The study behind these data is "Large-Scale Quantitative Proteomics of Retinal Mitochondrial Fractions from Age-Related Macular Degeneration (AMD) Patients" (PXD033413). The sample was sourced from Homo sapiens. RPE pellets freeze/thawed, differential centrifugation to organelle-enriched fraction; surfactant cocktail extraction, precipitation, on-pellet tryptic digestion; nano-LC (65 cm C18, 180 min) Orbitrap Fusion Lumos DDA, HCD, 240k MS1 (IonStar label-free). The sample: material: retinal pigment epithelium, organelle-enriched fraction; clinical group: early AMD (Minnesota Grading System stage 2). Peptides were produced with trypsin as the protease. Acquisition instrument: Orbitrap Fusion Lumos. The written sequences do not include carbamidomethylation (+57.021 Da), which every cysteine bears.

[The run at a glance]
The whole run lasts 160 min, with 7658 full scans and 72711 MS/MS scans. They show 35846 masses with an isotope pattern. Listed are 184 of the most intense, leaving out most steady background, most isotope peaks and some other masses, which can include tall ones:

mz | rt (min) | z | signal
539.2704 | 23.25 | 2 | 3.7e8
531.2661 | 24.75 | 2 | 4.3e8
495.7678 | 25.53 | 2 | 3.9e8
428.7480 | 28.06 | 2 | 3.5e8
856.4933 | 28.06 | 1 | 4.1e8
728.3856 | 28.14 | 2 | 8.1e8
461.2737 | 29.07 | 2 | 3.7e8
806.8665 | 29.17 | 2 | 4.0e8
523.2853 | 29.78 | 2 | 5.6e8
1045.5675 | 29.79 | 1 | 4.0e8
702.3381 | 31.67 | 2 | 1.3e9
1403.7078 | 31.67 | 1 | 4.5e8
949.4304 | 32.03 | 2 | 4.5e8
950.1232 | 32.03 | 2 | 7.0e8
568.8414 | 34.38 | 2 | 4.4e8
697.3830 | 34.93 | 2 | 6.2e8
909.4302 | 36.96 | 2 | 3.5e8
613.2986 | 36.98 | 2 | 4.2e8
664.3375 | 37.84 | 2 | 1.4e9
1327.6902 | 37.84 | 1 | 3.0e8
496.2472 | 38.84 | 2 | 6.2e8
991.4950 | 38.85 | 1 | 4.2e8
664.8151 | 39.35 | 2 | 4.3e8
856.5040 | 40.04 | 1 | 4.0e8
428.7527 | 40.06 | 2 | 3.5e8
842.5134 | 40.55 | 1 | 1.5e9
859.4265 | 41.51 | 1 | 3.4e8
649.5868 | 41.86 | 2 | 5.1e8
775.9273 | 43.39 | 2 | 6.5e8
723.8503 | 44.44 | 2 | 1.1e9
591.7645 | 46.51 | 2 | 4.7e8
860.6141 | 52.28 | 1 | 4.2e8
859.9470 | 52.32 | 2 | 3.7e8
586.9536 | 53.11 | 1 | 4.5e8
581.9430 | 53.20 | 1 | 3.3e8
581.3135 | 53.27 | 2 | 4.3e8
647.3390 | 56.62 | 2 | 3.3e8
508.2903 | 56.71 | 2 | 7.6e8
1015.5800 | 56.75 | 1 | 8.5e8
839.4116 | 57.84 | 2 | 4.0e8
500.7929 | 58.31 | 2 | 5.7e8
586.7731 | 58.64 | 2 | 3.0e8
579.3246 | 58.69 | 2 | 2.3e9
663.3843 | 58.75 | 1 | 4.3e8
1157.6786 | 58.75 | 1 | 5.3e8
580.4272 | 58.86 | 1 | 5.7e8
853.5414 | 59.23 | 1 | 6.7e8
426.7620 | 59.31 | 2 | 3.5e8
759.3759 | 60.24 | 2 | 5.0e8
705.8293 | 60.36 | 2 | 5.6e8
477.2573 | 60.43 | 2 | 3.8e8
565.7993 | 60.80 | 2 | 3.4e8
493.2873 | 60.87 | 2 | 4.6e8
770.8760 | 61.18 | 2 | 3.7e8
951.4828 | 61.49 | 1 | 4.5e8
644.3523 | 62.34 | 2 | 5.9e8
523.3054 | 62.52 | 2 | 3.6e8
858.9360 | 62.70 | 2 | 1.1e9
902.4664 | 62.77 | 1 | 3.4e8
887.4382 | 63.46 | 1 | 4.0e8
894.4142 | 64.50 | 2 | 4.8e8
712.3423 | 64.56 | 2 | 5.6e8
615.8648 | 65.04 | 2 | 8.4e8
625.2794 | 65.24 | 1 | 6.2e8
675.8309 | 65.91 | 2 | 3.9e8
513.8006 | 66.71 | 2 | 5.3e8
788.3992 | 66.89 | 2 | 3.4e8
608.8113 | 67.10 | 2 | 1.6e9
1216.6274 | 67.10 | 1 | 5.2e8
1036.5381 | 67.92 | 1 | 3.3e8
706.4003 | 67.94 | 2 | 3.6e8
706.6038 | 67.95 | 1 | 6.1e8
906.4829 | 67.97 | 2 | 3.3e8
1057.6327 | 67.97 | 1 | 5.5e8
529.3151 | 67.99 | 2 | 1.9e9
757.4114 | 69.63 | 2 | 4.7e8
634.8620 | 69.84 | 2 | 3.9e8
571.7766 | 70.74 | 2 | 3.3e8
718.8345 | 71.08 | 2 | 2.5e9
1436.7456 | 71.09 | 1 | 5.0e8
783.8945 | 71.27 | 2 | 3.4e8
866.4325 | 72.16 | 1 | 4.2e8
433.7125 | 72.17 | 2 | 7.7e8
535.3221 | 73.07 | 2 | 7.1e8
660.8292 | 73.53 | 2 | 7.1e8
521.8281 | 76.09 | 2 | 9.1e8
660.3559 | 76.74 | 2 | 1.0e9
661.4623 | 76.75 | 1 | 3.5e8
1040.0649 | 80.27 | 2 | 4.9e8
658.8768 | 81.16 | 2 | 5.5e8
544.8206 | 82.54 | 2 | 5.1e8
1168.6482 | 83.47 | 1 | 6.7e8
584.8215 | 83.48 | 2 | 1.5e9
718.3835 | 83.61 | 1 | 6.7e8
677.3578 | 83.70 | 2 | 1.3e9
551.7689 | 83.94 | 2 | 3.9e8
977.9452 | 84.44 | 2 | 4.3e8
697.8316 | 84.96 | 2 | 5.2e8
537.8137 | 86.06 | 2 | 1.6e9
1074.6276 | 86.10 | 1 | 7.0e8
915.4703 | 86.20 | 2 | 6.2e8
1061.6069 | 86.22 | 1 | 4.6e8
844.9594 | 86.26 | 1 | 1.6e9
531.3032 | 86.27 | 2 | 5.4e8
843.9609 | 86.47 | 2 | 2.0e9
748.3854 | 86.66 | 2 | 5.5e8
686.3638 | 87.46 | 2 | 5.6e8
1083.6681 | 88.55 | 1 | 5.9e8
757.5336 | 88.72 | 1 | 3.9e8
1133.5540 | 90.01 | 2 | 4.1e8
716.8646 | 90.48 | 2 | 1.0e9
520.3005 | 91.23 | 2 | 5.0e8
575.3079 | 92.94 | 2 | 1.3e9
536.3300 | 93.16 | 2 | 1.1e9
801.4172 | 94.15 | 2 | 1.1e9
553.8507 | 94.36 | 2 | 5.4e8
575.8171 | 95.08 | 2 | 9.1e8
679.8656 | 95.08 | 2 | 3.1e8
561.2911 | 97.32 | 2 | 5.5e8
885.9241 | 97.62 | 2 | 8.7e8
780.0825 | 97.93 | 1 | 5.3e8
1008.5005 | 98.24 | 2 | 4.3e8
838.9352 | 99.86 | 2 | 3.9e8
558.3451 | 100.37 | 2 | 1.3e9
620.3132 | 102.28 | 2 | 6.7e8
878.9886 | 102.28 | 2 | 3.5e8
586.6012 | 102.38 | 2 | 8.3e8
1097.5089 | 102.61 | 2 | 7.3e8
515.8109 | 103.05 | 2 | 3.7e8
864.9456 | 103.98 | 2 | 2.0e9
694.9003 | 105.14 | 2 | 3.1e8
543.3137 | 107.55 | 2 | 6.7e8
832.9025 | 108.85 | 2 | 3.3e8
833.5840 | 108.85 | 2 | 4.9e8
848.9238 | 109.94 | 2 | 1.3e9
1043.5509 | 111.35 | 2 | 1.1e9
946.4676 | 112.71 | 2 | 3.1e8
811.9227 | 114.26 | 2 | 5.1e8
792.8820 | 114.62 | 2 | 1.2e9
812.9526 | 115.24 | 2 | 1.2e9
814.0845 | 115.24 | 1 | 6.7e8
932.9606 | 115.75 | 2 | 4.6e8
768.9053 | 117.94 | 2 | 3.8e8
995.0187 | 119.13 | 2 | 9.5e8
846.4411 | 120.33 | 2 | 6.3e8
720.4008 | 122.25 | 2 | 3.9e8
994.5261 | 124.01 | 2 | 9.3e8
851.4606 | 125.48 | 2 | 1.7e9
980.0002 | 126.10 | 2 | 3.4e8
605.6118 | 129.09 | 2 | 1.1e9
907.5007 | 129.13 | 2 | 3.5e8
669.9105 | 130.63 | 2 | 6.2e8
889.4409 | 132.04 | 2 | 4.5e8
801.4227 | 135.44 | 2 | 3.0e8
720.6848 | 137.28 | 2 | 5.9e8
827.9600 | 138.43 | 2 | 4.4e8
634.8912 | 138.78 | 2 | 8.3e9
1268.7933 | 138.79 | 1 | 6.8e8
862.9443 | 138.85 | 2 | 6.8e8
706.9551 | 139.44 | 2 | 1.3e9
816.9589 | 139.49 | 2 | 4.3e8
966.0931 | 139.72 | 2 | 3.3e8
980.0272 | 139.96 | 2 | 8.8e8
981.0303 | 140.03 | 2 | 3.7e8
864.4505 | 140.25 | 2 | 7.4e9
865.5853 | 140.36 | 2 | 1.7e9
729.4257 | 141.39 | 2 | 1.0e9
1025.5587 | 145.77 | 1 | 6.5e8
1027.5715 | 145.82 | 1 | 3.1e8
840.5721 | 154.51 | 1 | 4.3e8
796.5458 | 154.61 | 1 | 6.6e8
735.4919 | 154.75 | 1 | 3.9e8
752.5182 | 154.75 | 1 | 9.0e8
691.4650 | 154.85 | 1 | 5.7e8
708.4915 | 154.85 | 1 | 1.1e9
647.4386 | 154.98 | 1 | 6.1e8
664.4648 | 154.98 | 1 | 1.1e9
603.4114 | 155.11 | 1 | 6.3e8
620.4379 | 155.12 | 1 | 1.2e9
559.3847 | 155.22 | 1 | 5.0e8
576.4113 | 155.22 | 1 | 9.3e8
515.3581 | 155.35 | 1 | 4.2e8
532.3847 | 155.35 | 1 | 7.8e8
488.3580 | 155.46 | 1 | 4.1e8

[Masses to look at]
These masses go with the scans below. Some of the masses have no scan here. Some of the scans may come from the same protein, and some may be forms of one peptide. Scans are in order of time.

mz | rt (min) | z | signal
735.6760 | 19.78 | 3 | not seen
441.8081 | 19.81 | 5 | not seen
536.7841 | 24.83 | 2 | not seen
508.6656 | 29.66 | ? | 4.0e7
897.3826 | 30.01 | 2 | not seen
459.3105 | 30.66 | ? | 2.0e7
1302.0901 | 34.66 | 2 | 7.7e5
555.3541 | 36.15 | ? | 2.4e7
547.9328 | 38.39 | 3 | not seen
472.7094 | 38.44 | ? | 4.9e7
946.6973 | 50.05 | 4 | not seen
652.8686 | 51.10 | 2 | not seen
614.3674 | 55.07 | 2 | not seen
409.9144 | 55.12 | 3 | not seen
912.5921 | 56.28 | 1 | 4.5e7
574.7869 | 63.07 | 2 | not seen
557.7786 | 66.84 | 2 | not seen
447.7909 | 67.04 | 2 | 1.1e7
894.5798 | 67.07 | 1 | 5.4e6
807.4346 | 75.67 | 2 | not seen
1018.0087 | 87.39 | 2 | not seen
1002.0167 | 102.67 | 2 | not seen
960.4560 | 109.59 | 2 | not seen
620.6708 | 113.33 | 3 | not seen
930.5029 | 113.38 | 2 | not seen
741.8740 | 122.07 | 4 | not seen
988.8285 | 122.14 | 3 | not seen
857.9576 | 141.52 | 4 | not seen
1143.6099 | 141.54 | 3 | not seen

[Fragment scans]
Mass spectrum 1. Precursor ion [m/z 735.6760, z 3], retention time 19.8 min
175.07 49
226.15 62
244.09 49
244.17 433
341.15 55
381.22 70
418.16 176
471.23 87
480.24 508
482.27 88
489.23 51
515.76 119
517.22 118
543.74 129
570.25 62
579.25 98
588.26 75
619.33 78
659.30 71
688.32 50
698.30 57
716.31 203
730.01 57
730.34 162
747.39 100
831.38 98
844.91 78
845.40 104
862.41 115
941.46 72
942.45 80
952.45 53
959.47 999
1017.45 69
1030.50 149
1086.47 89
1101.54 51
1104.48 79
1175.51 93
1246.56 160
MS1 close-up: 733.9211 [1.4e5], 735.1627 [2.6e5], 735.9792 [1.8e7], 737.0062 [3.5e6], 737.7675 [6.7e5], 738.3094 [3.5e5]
Proposed peptide: SSQDVKGEEGSAAPDQHTHPK, confident, 99%
From: Cyclic nucleotide-gated channel beta-1 (CNGB1, Q14028)
Peak annotations:
- 175.07: b2
- 226.15: y2-H2O
- 244.09: internal QD
- 244.17: y2
- 341.15: internal PDQ
- 381.22: y3
- 418.16: b4
- 471.23: y8-H2O^2+
- 480.24: y8^2+
- 482.27: y4
- 489.23: a5
- 515.76: y9^2+
- 517.22: b5
- 543.74: b11-H2O^2+
- 579.25: b12-H2O^2+
- 588.26: b12^2+
- 619.33: y5
- 716.31: internal PDQHTH
- 747.39: y6
- 831.38: b8
- 844.91: y16^2+
- 845.40: y16^2+ M+1
- 862.41: y7
- 941.46: y8-H2O
- 942.45: y8-NH3
- 959.47: y8
- 1017.45: b10
- 1030.50: y9
- 1086.47: b11-H2O
- 1101.54: y10
- 1104.48: b11
- 1175.51: b12
- 1246.56: b13

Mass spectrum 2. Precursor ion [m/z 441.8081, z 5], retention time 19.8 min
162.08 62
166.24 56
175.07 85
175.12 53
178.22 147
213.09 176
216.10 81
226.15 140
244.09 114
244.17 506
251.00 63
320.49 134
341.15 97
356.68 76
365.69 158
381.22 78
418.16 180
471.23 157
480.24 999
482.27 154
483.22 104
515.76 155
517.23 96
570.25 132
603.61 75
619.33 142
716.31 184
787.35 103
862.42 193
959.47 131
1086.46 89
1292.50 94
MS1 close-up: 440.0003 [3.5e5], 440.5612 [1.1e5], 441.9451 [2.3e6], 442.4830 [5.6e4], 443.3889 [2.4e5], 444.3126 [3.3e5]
Same neutral mass as scan 1, at another charge and at about the same time. The peaks in common include that scan's y2, y3, y4, y5, y7, y8, y8^2+ and y9^2+.
Proposed peptide: SSQDVKGEEGSAAPDQHTHPK, confident, 99%
From: Cyclic nucleotide-gated channel beta-1 (CNGB1, Q14028)
Peak annotations:
- 175.07: b2
- 213.09: internal PD
- 216.10: internal SQ
- 226.15: y2-H2O
- 244.09: internal QD
- 244.17: y2
- 320.49: y8^3+
- 365.69: y6-NH3^2+
- 381.22: y3
- 418.16: b4
- 471.23: y8-H2O^2+
- 480.24: y8^2+
- 482.27: y4
- 515.76: y9^2+
- 517.23: b5
- 619.33: y5
- 716.31: internal PDQHTH
- 862.42: y7
- 959.47: y8
- 1086.46: b11-H2O

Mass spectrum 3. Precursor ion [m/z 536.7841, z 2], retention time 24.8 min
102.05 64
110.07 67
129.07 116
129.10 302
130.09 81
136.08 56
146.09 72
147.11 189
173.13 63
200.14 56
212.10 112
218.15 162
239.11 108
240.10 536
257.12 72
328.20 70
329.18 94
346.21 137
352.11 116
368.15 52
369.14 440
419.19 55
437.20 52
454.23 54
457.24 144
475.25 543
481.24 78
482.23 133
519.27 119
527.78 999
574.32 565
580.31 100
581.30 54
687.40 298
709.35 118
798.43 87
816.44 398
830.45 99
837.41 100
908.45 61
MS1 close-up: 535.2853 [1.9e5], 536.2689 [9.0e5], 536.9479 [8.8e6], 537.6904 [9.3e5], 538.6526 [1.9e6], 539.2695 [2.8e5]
Proposed peptide: QQELVEQAK, confident, 99%
From: Cyclic nucleotide-gated channel beta-1 (CNGB1, Q14028)
Peak annotations:
- 102.05: imm E
- 129.10: y1-H2O
- 130.09: y1-NH3
- 147.11: y1
- 200.14: y2-H2O
- 218.15: y2
- 239.11: b2-H2O
- 240.10: b2-NH3
- 257.12: b2
- 328.20: y3-H2O
- 329.18: y3-NH3
- 346.21: y3
- 368.15: b3-H2O
- 369.14: b3-NH3
- 457.24: y4-H2O
- 475.25: y4
- 481.24: b4-H2O
- 482.23: b4-NH3
- 527.78: parent-H2O^2+
- 574.32: y5
- 580.31: b5-H2O
- 581.30: b5-NH3
- 687.40: y6
- 709.35: b6-H2O
- 798.43: y7-H2O
- 816.44: y7
- 837.41: b7-H2O
- 908.45: b8-H2O

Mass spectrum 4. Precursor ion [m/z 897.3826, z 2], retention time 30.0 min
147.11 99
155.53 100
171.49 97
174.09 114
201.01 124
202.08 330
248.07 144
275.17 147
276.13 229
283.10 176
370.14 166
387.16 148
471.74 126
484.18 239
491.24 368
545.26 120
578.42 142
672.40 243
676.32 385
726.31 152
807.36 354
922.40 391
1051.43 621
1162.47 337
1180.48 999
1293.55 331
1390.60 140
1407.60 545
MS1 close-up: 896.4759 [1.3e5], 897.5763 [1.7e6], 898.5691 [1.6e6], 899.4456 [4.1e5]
Proposed peptide: NSGQNLEEDMGQSEQK, confident, 99%
From: GrpE protein homolog 1, mitochondrial (GRPEL1, Q9HAV7)
Peak annotations:
- 147.11: y1
- 174.09: a2
- 202.08: b2
- 275.17: y2
- 370.14: b4-NH3
- 387.16: b4
- 484.18: b5-NH3
- 491.24: y4
- 676.32: y6
- 807.36: y7
- 922.40: y8
- 1051.43: y9
- 1180.48: y10
- 1293.55: y11
- 1407.60: y12

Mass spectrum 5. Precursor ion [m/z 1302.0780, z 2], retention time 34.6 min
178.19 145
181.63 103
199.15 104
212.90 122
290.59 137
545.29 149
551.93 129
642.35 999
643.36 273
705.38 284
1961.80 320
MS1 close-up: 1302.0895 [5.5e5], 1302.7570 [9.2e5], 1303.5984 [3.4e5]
Proposed peptide: NSGQNLEEDMGQSEQKADPPATEK, possible, 60%; else something unlisted, possible, 40%
From: GrpE protein homolog 1, mitochondrial (GRPEL1, Q9HAV7), if the peptide is right
Peak annotations:
- 545.29: y5
- 642.35: y6
- 1961.80: b18

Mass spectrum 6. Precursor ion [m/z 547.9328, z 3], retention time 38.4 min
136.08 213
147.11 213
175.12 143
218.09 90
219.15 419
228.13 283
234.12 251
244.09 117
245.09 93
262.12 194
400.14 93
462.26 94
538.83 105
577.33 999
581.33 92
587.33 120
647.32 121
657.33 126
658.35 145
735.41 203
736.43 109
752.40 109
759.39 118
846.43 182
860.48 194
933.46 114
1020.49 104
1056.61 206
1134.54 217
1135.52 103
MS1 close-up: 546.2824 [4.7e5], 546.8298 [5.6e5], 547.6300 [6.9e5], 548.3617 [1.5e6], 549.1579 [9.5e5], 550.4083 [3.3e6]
Proposed peptide: VFNFNSSSTSHSSLK, confident, 99%
From: Beta/gamma crystallin domain-containing protein 1 (CRYBG1, Q9Y4K1)
Peak annotations:
- 147.11: y1
- 219.15: a2
- 658.35: y6
- 759.39: y7
- 846.43: y8
- 933.46: y9
- 1020.49: y10
- 1134.54: y11

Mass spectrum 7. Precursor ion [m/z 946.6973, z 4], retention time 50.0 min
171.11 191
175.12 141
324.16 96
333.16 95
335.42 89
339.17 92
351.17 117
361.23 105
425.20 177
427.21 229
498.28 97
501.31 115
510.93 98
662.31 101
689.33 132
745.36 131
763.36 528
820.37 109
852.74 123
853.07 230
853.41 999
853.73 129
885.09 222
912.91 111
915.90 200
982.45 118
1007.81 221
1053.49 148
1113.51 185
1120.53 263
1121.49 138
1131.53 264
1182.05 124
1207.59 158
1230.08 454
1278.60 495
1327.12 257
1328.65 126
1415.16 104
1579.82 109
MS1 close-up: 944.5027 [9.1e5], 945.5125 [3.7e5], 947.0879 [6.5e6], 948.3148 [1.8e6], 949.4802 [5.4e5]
Proposed peptide: TPPEPPGSPPSSPPPASLGRPEGEEEGPAEPEEHSVR, probable, 90%
From: Cyclic nucleotide-gated channel beta-1 (CNGB1, Q14028)
Peak annotations:
- 171.11: a2
- 175.12: y1
- 324.16: internal PPE
- 425.20: b4
- 427.21: y7^2+
- 498.28: y4
- 763.36: b8
- 852.74: y24^3+
- 853.07: y24^3+ M+1
- 853.41: y7
- 885.09: y25^3+
- 982.45: y8
- 1007.81: y29^3+
- 1053.49: y9
- 1113.51: b12-H2O
- 1120.53: y33^3+
- 1131.53: b12
- 1230.08: y23^2+
- 1278.60: y24^2+
- 1327.12: y25^2+

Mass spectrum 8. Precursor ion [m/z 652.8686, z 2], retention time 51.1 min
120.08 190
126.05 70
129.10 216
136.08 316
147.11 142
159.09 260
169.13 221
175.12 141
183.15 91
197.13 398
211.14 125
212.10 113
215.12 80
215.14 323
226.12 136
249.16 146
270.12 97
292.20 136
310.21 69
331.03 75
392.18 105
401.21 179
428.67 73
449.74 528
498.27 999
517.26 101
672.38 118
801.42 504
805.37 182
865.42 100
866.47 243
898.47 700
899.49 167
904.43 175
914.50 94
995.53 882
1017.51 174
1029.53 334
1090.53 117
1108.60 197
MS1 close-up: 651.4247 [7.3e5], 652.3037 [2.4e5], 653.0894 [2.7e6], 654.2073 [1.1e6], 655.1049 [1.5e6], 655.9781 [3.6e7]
Proposed peptide: VPLPPPNGASSLR, probable, 90%
From: Amine oxidase [copper-containing] 2 (AOC2, O75106)
Peak annotations:
- 169.13: a2
- 175.12: y1
- 183.15: internal PL-CO
- 197.13: b2
- 211.14: internal PL
- 212.10: internal PN
- 292.20: b3-H2O
- 310.21: b3
- 401.21: y8^2+
- 449.74: y9^2+
- 498.27: y10^2+
- 801.42: y8
- 898.47: y9
- 995.53: y10
- 1108.60: y11

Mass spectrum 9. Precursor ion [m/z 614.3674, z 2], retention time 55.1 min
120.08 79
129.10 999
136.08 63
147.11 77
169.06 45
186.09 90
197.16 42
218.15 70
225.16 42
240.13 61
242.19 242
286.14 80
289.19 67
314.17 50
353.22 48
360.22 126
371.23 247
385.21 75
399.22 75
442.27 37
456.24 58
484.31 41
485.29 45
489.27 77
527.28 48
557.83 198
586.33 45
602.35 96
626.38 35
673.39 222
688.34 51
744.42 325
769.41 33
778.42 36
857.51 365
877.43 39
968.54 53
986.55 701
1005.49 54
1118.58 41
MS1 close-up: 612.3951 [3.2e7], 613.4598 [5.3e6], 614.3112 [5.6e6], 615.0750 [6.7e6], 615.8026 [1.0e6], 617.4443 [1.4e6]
Proposed peptide: LKELAALEAAAK, confident, 99%
From: Cyclic nucleotide-gated channel beta-1 (CNGB1, Q14028)
Peak annotations:
- 129.10: y1-H2O
- 147.11: y1
- 218.15: y2
- 225.16: b2-NH3
- 242.19: b2
- 289.19: y3
- 314.17: internal ELA
- 353.22: b3-H2O
- 360.22: y4
- 371.23: b3
- 385.21: internal ELAA
- 442.27: internal KELA
- 484.31: b4
- 489.27: y5
- 557.83: y11^2+
- 602.35: y6
- 626.38: b6
- 673.39: y7
- 744.42: y8
- 857.51: y9
- 968.54: y10-H2O
- 986.55: y10

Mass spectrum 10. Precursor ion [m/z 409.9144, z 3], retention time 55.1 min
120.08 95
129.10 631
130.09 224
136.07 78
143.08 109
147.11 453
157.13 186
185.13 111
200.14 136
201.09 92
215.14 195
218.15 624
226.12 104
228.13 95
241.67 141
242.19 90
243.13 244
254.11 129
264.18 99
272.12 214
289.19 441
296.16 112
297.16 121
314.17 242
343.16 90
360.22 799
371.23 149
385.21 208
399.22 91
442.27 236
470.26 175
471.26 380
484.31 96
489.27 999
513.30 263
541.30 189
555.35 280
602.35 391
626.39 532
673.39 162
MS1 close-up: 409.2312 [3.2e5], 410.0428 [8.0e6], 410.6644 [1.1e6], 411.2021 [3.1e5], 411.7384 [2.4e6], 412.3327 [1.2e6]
Same neutral mass as scan 9, in a different charge state and at about the same time. Shared peaks include that scan's b6, y1, y2, y3, y4, y5, y6 and y7.
Proposed peptide: LKELAALEAAAK, confident, 99%
From: Cyclic nucleotide-gated channel beta-1 (CNGB1, Q14028)
Peak annotations:
- 129.10: y1-H2O
- 130.09: y1-NH3
- 143.08: internal AA
- 147.11: y1
- 157.13: internal LA-CO
- 185.13: internal LA
- 200.14: y2-H2O
- 201.09: internal EA
- 215.14: internal EL-CO
- 218.15: y2
- 242.19: b2
- 243.13: internal EL
- 254.11: internal EAA-H2O
- 272.12: internal EAA
- 289.19: y3
- 296.16: internal ELA-H2O
- 314.17: internal ELA
- 343.16: internal EAAA
- 360.22: y4
- 371.23: b3
- 385.21: internal ELAA
- 442.27: internal KELA
- 471.26: y5-H2O
- 484.31: b4
- 489.27: y5
- 555.35: b5
- 602.35: y6
- 626.39: b6
- 673.39: y7

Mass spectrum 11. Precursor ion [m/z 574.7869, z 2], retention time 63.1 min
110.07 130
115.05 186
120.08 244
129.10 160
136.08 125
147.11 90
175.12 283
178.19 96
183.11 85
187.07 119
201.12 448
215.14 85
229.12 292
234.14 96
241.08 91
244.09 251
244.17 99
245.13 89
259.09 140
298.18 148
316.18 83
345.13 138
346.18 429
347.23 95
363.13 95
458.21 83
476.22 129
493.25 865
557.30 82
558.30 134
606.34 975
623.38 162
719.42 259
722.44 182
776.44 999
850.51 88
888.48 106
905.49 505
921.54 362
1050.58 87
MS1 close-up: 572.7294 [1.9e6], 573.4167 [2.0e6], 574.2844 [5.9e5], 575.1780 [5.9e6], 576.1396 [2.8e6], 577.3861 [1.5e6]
Proposed peptide: GGEEGLLFGNR, confident, 99%
From: Amine oxidase [copper-containing] 2 (AOC2, O75106)
Peak annotations:
- 115.05: b2
- 120.08: imm F
- 175.12: y1
- 187.07: internal GE
- 241.08: internal EE-H2O
- 244.09: b3
- 259.09: internal EE
- 346.18: y3
- 476.22: y4-NH3
- 493.25: y4
- 606.34: y5
- 719.42: y6
- 776.44: y7
- 905.49: y8
Another precursor seems to contribute: VEAQVYILSK (2+, m/z 575.33): y1 147.11, b2 229.12, y2 234.14, y3 347.23, y5 623.38, y6 722.44, y8 921.54, y9 1050.58

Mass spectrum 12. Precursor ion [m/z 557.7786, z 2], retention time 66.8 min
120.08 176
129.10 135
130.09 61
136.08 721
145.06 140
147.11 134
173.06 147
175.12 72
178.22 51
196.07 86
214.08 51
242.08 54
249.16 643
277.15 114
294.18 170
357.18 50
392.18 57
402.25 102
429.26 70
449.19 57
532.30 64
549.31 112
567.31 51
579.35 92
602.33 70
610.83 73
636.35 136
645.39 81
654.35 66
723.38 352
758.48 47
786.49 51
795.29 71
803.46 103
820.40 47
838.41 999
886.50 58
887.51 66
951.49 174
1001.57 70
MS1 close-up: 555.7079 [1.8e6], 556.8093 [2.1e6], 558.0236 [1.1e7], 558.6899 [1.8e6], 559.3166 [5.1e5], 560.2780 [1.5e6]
Proposed peptide: YLDSSFGLGR, confident, 99%
From: Amine oxidase [copper-containing] 2 (AOC2, O75106)
Peak annotations:
- 120.08: imm F
- 136.08: imm Y
- 175.12: y1
- 249.16: a2
- 277.15: b2
- 392.18: b3
- 402.25: y4
- 549.31: y5
- 636.35: y6
- 723.38: y7
- 820.40: y8-H2O
- 838.41: y8
- 951.49: y9
Another precursor seems to contribute: INEILSNALK (2+, m/z 557.83): y1 147.11, b3 357.18, y6 645.39, y7 758.48, y8 887.51, y9 1001.57

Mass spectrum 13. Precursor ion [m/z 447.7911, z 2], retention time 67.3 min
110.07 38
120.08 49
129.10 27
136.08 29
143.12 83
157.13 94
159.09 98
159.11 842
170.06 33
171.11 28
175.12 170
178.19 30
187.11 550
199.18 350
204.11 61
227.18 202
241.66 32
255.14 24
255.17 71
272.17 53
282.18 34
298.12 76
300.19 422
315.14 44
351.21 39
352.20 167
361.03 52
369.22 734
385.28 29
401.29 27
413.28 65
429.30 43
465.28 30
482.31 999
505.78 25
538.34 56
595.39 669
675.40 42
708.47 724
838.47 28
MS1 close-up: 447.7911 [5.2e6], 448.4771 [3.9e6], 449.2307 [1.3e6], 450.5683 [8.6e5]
Proposed peptide: SVLILPPR, confident, 99%
From: Cyclic nucleotide-gated channel beta-1 (CNGB1, Q14028)
Peak annotations:
- 159.11: a2
- 175.12: y1
- 187.11: b2
- 199.18: internal LI-CO
- 227.18: internal LI
- 241.66: y4^2+
- 255.14: y2-NH3
- 272.17: y2
- 282.18: b3-H2O
- 300.19: b3
- 351.21: y3-H2O
- 352.20: y3-NH3
- 369.22: y3
- 385.28: a4
- 413.28: b4
- 465.28: y4-NH3
- 482.31: y4
- 595.39: y5
- 708.47: y6

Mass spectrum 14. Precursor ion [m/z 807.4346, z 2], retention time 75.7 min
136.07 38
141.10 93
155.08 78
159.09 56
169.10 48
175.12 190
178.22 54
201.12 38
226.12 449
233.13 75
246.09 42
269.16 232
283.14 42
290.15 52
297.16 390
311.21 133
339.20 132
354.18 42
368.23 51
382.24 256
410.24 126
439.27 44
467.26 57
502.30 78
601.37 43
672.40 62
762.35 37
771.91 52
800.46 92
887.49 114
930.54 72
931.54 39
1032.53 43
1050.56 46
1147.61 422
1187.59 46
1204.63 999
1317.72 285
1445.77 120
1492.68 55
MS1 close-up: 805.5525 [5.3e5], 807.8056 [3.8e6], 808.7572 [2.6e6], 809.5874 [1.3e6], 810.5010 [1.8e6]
Proposed peptide: APGAIGPYSQAVLVDR, confident, 99%
From: 2-iminobutanoate/2-iminopropanoate deaminase (RIDA, P52758)
Peak annotations:
- 136.07: imm Y
- 141.10: a2
- 155.08: internal PG
- 169.10: b2
- 175.12: y1
- 226.12: b3
- 269.16: a4
- 290.15: y2
- 297.16: b4
- 339.20: internal PGAI
- 382.24: a5
- 410.24: b5
- 439.27: a6
- 467.26: b6
- 502.30: y4
- 601.37: y5
- 672.40: y6
- 771.91: y15^2+
- 800.46: y7
- 887.49: y8
- 1050.56: y9
- 1147.61: y10
- 1187.59: y11-NH3
- 1204.63: y11
- 1317.72: y12
- 1445.77: y14

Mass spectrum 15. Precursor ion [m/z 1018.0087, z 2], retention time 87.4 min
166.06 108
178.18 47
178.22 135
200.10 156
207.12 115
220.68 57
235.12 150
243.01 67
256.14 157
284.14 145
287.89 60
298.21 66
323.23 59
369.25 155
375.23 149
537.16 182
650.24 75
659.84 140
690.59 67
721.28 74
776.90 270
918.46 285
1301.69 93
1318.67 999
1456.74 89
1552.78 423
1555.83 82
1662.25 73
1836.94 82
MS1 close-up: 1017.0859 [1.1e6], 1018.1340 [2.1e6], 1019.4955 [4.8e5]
Proposed peptide: AQPWPHPGQSQLFADLSR, possible, 60%; else something unlisted, possible, 40%
From: Amine oxidase [copper-containing] 2 (AOC2, O75106), if the peptide is right
Peak annotations:
- 200.10: b2
- 207.12: internal PH-CO
- 235.12: internal PH
- 256.14: internal PW-CO
- 284.14: internal PW
- 375.23: y3
- 659.84: y12^2+
- 776.90: y14^2+
- 918.46: y16^2+
- 1318.67: y12
- 1552.78: y14

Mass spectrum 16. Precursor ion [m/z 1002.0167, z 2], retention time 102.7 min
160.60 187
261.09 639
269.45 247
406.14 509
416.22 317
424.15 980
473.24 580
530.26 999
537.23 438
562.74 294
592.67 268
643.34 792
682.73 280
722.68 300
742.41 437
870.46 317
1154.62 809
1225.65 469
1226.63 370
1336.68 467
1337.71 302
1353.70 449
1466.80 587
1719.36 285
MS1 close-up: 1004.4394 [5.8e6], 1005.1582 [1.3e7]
Proposed peptide: EMYIIQAGQVQVLGGPDGK, confident, 99%
From: Cyclic nucleotide-gated channel beta-1 (CNGB1, Q14028)
Peak annotations:
- 261.09: b2
- 406.14: b3-H2O
- 416.22: y4
- 424.15: b3
- 473.24: y5
- 530.26: y6
- 537.23: b4
- 643.34: y7
- 742.41: y8
- 870.46: y9
- 1154.62: y12
- 1225.65: y13
- 1336.68: y14-NH3
- 1353.70: y14
- 1466.80: y15

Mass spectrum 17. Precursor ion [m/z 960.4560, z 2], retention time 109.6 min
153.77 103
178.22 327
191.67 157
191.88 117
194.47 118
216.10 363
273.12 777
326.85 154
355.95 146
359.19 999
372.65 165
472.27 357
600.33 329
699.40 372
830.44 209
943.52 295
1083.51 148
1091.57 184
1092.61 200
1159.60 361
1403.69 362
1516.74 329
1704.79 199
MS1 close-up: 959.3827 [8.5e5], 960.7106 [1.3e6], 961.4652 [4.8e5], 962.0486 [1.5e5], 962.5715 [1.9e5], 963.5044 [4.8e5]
Proposed peptide: SQGMLDESELMVQLPDK, confident, 99%
From: Cyclic nucleotide-gated channel beta-1 (CNGB1, Q14028)
Peak annotations:
- 216.10: b2
- 273.12: b3
- 359.19: y3
- 472.27: y4
- 600.33: y5
- 699.40: y6
- 830.44: y7
- 943.52: y8
- 1159.60: y10
- 1403.69: y12
- 1516.74: y13
- 1704.79: y15

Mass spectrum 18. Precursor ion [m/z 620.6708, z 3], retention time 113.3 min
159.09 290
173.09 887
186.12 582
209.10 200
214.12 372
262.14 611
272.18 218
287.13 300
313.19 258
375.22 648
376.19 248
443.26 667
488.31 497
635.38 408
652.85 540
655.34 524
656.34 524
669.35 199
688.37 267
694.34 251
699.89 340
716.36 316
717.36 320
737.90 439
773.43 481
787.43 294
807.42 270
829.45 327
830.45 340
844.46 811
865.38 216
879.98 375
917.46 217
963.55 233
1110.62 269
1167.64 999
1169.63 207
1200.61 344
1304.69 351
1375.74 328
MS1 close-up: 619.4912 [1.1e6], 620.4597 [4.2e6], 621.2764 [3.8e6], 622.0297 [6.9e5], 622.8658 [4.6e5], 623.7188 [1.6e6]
Proposed peptide: TANVVAHGFTNLFILDK, confident, 99%
From: Cyclic nucleotide-gated channel beta-1 (CNGB1, Q14028)
Peak annotations:
- 173.09: b2
- 186.12: internal NV-CO
- 209.10: internal AH
- 214.12: internal NV
- 262.14: y2
- 287.13: b3
- 313.19: internal NVV
- 375.22: y3
- 488.31: y4
- 635.38: y5
- 652.85: y11^2+
- 688.37: y12^2+
- 737.90: y13^2+
- 787.43: y14^2+
- 844.46: y15^2+
- 879.98: y16^2+
- 963.55: y8
- 1110.62: y9
- 1167.64: y10
- 1304.69: y11
- 1375.74: y12
Another precursor seems to contribute: DKFPEVIINFPDPAQK (3+, m/z 619.99): y4 443.26, y6 655.34, b6 716.36, b7 829.45

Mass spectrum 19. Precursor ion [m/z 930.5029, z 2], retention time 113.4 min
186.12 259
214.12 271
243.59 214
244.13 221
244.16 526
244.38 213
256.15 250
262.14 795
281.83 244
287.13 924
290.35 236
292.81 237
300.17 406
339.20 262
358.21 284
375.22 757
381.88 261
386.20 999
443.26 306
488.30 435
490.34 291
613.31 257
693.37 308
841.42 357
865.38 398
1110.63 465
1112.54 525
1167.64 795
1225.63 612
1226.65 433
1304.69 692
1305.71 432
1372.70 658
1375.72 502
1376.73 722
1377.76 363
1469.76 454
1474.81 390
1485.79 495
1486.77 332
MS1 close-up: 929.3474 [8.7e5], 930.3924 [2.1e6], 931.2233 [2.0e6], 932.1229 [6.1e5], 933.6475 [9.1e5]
Same neutral mass as scan 18, at another charge and at about the same time. Shared peaks include scan 18's b3, y2, y3, y4, y9, y10, y11 and y12.
Proposed peptide: TANVVAHGFTNLFILDK, confident, 99%
From: Cyclic nucleotide-gated channel beta-1 (CNGB1, Q14028)
Peak annotations:
- 186.12: internal NV-CO
- 214.12: internal NV
- 244.13: y2-H2O
- 262.14: y2
- 287.13: b3
- 358.21: a4
- 375.22: y3
- 386.20: b4
- 488.30: y4
- 613.31: b12^2+
- 693.37: b7
- 1110.63: y9
- 1112.54: b11
- 1167.64: y10
- 1225.63: b12
- 1304.69: y11
- 1372.70: b13
- 1375.72: y12
- 1376.73: y12 M+1
- 1474.81: y13
- 1485.79: b14

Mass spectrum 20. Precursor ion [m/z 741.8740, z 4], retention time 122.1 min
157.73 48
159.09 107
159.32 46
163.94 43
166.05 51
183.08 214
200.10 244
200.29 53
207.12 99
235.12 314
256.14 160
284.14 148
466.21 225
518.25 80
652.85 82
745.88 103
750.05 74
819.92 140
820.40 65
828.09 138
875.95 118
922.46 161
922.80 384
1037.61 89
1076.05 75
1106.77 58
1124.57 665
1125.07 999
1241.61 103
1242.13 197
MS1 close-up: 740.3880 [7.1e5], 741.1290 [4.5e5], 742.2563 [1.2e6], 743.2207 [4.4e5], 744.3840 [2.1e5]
Proposed peptide: AQPWPHPGQSQLFADLSREELTAVMR, probable, 90%
From: Amine oxidase [copper-containing] 2 (AOC2, O75106)
Peak annotations:
- 159.09: imm W
- 183.08: b2-NH3
- 200.10: b2
- 207.12: internal PH-CO
- 235.12: internal PH
- 256.14: internal PW-CO
- 284.14: internal PW
- 466.21: b4-NH3
- 518.25: internal PWPH
- 652.85: y11^2+
- 745.88: y13^2+
- 750.05: y20^3+
- 828.09: y22^3+
- 875.95: y15^2+
- 922.46: y24^3+
- 922.80: y24^3+ M+1
- 1076.05: y19^2+
- 1124.57: y20^2+
- 1125.07: y20^2+ M+1

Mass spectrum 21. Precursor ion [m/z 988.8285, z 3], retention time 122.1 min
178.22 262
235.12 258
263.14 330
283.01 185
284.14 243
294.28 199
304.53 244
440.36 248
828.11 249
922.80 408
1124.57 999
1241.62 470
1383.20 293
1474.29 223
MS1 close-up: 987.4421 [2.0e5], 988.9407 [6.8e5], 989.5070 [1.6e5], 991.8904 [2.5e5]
Proposed peptide: AQPWPHPGQSQLFADLSREELTAVMR, possible, 60%; else something unlisted, possible, 40%
From: Amine oxidase [copper-containing] 2 (AOC2, O75106), if the peptide is right
Peak annotations:
- 1124.57: y20^2+
- 1241.62: y22^2+
- 1383.20: y24^2+

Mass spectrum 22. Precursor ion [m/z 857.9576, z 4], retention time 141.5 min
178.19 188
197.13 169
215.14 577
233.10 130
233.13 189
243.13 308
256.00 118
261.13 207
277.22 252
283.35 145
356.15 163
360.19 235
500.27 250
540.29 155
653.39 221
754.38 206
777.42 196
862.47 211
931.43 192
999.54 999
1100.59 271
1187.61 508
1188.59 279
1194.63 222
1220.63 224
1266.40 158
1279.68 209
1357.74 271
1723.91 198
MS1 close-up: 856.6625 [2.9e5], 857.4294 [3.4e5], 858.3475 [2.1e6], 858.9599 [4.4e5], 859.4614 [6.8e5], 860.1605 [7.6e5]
Proposed peptide: EIYPYVIQELRPTLNELGISTPEELGLDKV, possible, 60%; else something unlisted, possible, 40%
From: Cytochrome c oxidase subunit 5A, mitochondrial (COX5A, P20674), if the peptide is right
Peak annotations:
- 215.14: a2
- 233.13: internal YP-CO
- 243.13: b2
- 261.13: internal YP
- 356.15: internal PEE
- 360.19: internal PYV
- 500.27: y9^2+
- 999.54: y9
- 1100.59: y10
- 1187.61: y11
- 1357.74: y13

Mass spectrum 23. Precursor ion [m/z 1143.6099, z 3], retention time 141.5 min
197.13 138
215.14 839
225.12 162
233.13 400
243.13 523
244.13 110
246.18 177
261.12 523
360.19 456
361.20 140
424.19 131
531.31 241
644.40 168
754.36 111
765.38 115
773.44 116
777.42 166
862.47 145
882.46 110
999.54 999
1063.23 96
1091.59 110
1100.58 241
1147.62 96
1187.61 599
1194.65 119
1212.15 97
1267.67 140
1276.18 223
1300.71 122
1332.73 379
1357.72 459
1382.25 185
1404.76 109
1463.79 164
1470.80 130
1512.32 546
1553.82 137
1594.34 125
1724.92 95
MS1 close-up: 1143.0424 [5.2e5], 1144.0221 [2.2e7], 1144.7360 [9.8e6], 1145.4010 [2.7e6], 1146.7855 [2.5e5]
Proposed peptide: EIYPYVIQELRPTLNELGISTPEELGLDKV, confident, 99%
From: Cytochrome c oxidase subunit 5A, mitochondrial (COX5A, P20674)
Peak annotations:
- 215.14: a2
- 225.12: b2-H2O
- 233.13: internal YP-CO
- 243.13: b2
- 246.18: y2
- 261.12: internal YP
- 360.19: internal PYV
- 424.19: internal YPY
- 531.31: y5
- 644.40: y6
- 765.38: b6
- 773.44: y7
- 999.54: y9
- 1100.58: y10
- 1147.62: y21^2+
- 1187.61: y11
- 1212.15: y22^2+
- 1267.67: y23-NH3^2+
- 1276.18: y23^2+
- 1300.71: y12
- 1332.73: y24^2+
- 1357.72: y13
- 1382.25: y25^2+
- 1404.76: b11
- 1463.79: y26^2+
- 1470.80: y14
- 1512.32: y27^2+

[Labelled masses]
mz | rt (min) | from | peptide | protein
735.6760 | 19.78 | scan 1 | SSQDVKGEEGSAAPDQHTHPK | CNGB1
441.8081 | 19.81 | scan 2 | SSQDVKGEEGSAAPDQHTHPK | CNGB1
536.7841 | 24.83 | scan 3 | QQELVEQAK | CNGB1
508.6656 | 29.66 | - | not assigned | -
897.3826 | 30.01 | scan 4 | NSGQNLEEDMGQSEQK | GRPEL1
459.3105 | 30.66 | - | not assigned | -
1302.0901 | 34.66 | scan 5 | NSGQNLEEDMGQSEQKADPPATEK (uncertain) | GRPEL1, if the peptide is right
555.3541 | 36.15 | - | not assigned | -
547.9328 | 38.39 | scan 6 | VFNFNSSSTSHSSLK | CRYBG1
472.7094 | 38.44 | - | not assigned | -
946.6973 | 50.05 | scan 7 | TPPEPPGSPPSSPPPASLGRPEGEEEGPAEPEEHSVR | CNGB1
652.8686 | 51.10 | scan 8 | VPLPPPNGASSLR | AOC2
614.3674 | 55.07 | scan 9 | LKELAALEAAAK | CNGB1
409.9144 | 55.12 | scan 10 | LKELAALEAAAK | CNGB1
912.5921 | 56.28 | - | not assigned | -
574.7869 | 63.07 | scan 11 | GGEEGLLFGNR | AOC2
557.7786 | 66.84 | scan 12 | YLDSSFGLGR | AOC2
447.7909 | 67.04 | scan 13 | SVLILPPR | CNGB1
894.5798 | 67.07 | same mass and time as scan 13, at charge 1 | SVLILPPR | CNGB1
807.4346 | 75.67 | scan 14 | APGAIGPYSQAVLVDR | RIDA
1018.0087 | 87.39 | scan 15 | AQPWPHPGQSQLFADLSR (uncertain) | AOC2, if the peptide is right
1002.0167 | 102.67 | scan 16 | EMYIIQAGQVQVLGGPDGK | CNGB1
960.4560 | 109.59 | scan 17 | SQGMLDESELMVQLPDK | CNGB1
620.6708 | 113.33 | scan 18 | TANVVAHGFTNLFILDK | CNGB1
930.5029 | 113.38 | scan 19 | TANVVAHGFTNLFILDK | CNGB1
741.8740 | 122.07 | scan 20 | AQPWPHPGQSQLFADLSREELTAVMR | AOC2
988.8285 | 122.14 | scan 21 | AQPWPHPGQSQLFADLSREELTAVMR (uncertain) | AOC2, if the peptide is right
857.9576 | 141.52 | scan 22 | EIYPYVIQELRPTLNELGISTPEELGLDKV (uncertain) | COX5A, if the peptide is right
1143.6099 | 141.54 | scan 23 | EIYPYVIQELRPTLNELGISTPEELGLDKV | COX5A

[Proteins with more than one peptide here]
- Scans 1, 2, 3, 7, 9, 10, 13, 16, 17, 18 and 19: 8 peptides of Cyclic nucleotide-gated channel beta-1 (CNGB1, Q14028). These scans cover residues 927-943, 998-1016, 1043-1059, 1095-1102, 1136-1177 and 1188-1224 of its 1251 residues.
- Scans 8, 11, 12 and 20: 4 peptides of Amine oxidase [copper-containing] 2 (AOC2, O75106). These scans cover residues 44-69, 285-297, 378-387 and 496-506 of its 756 residues. Scans 15 and 21 may belong here too.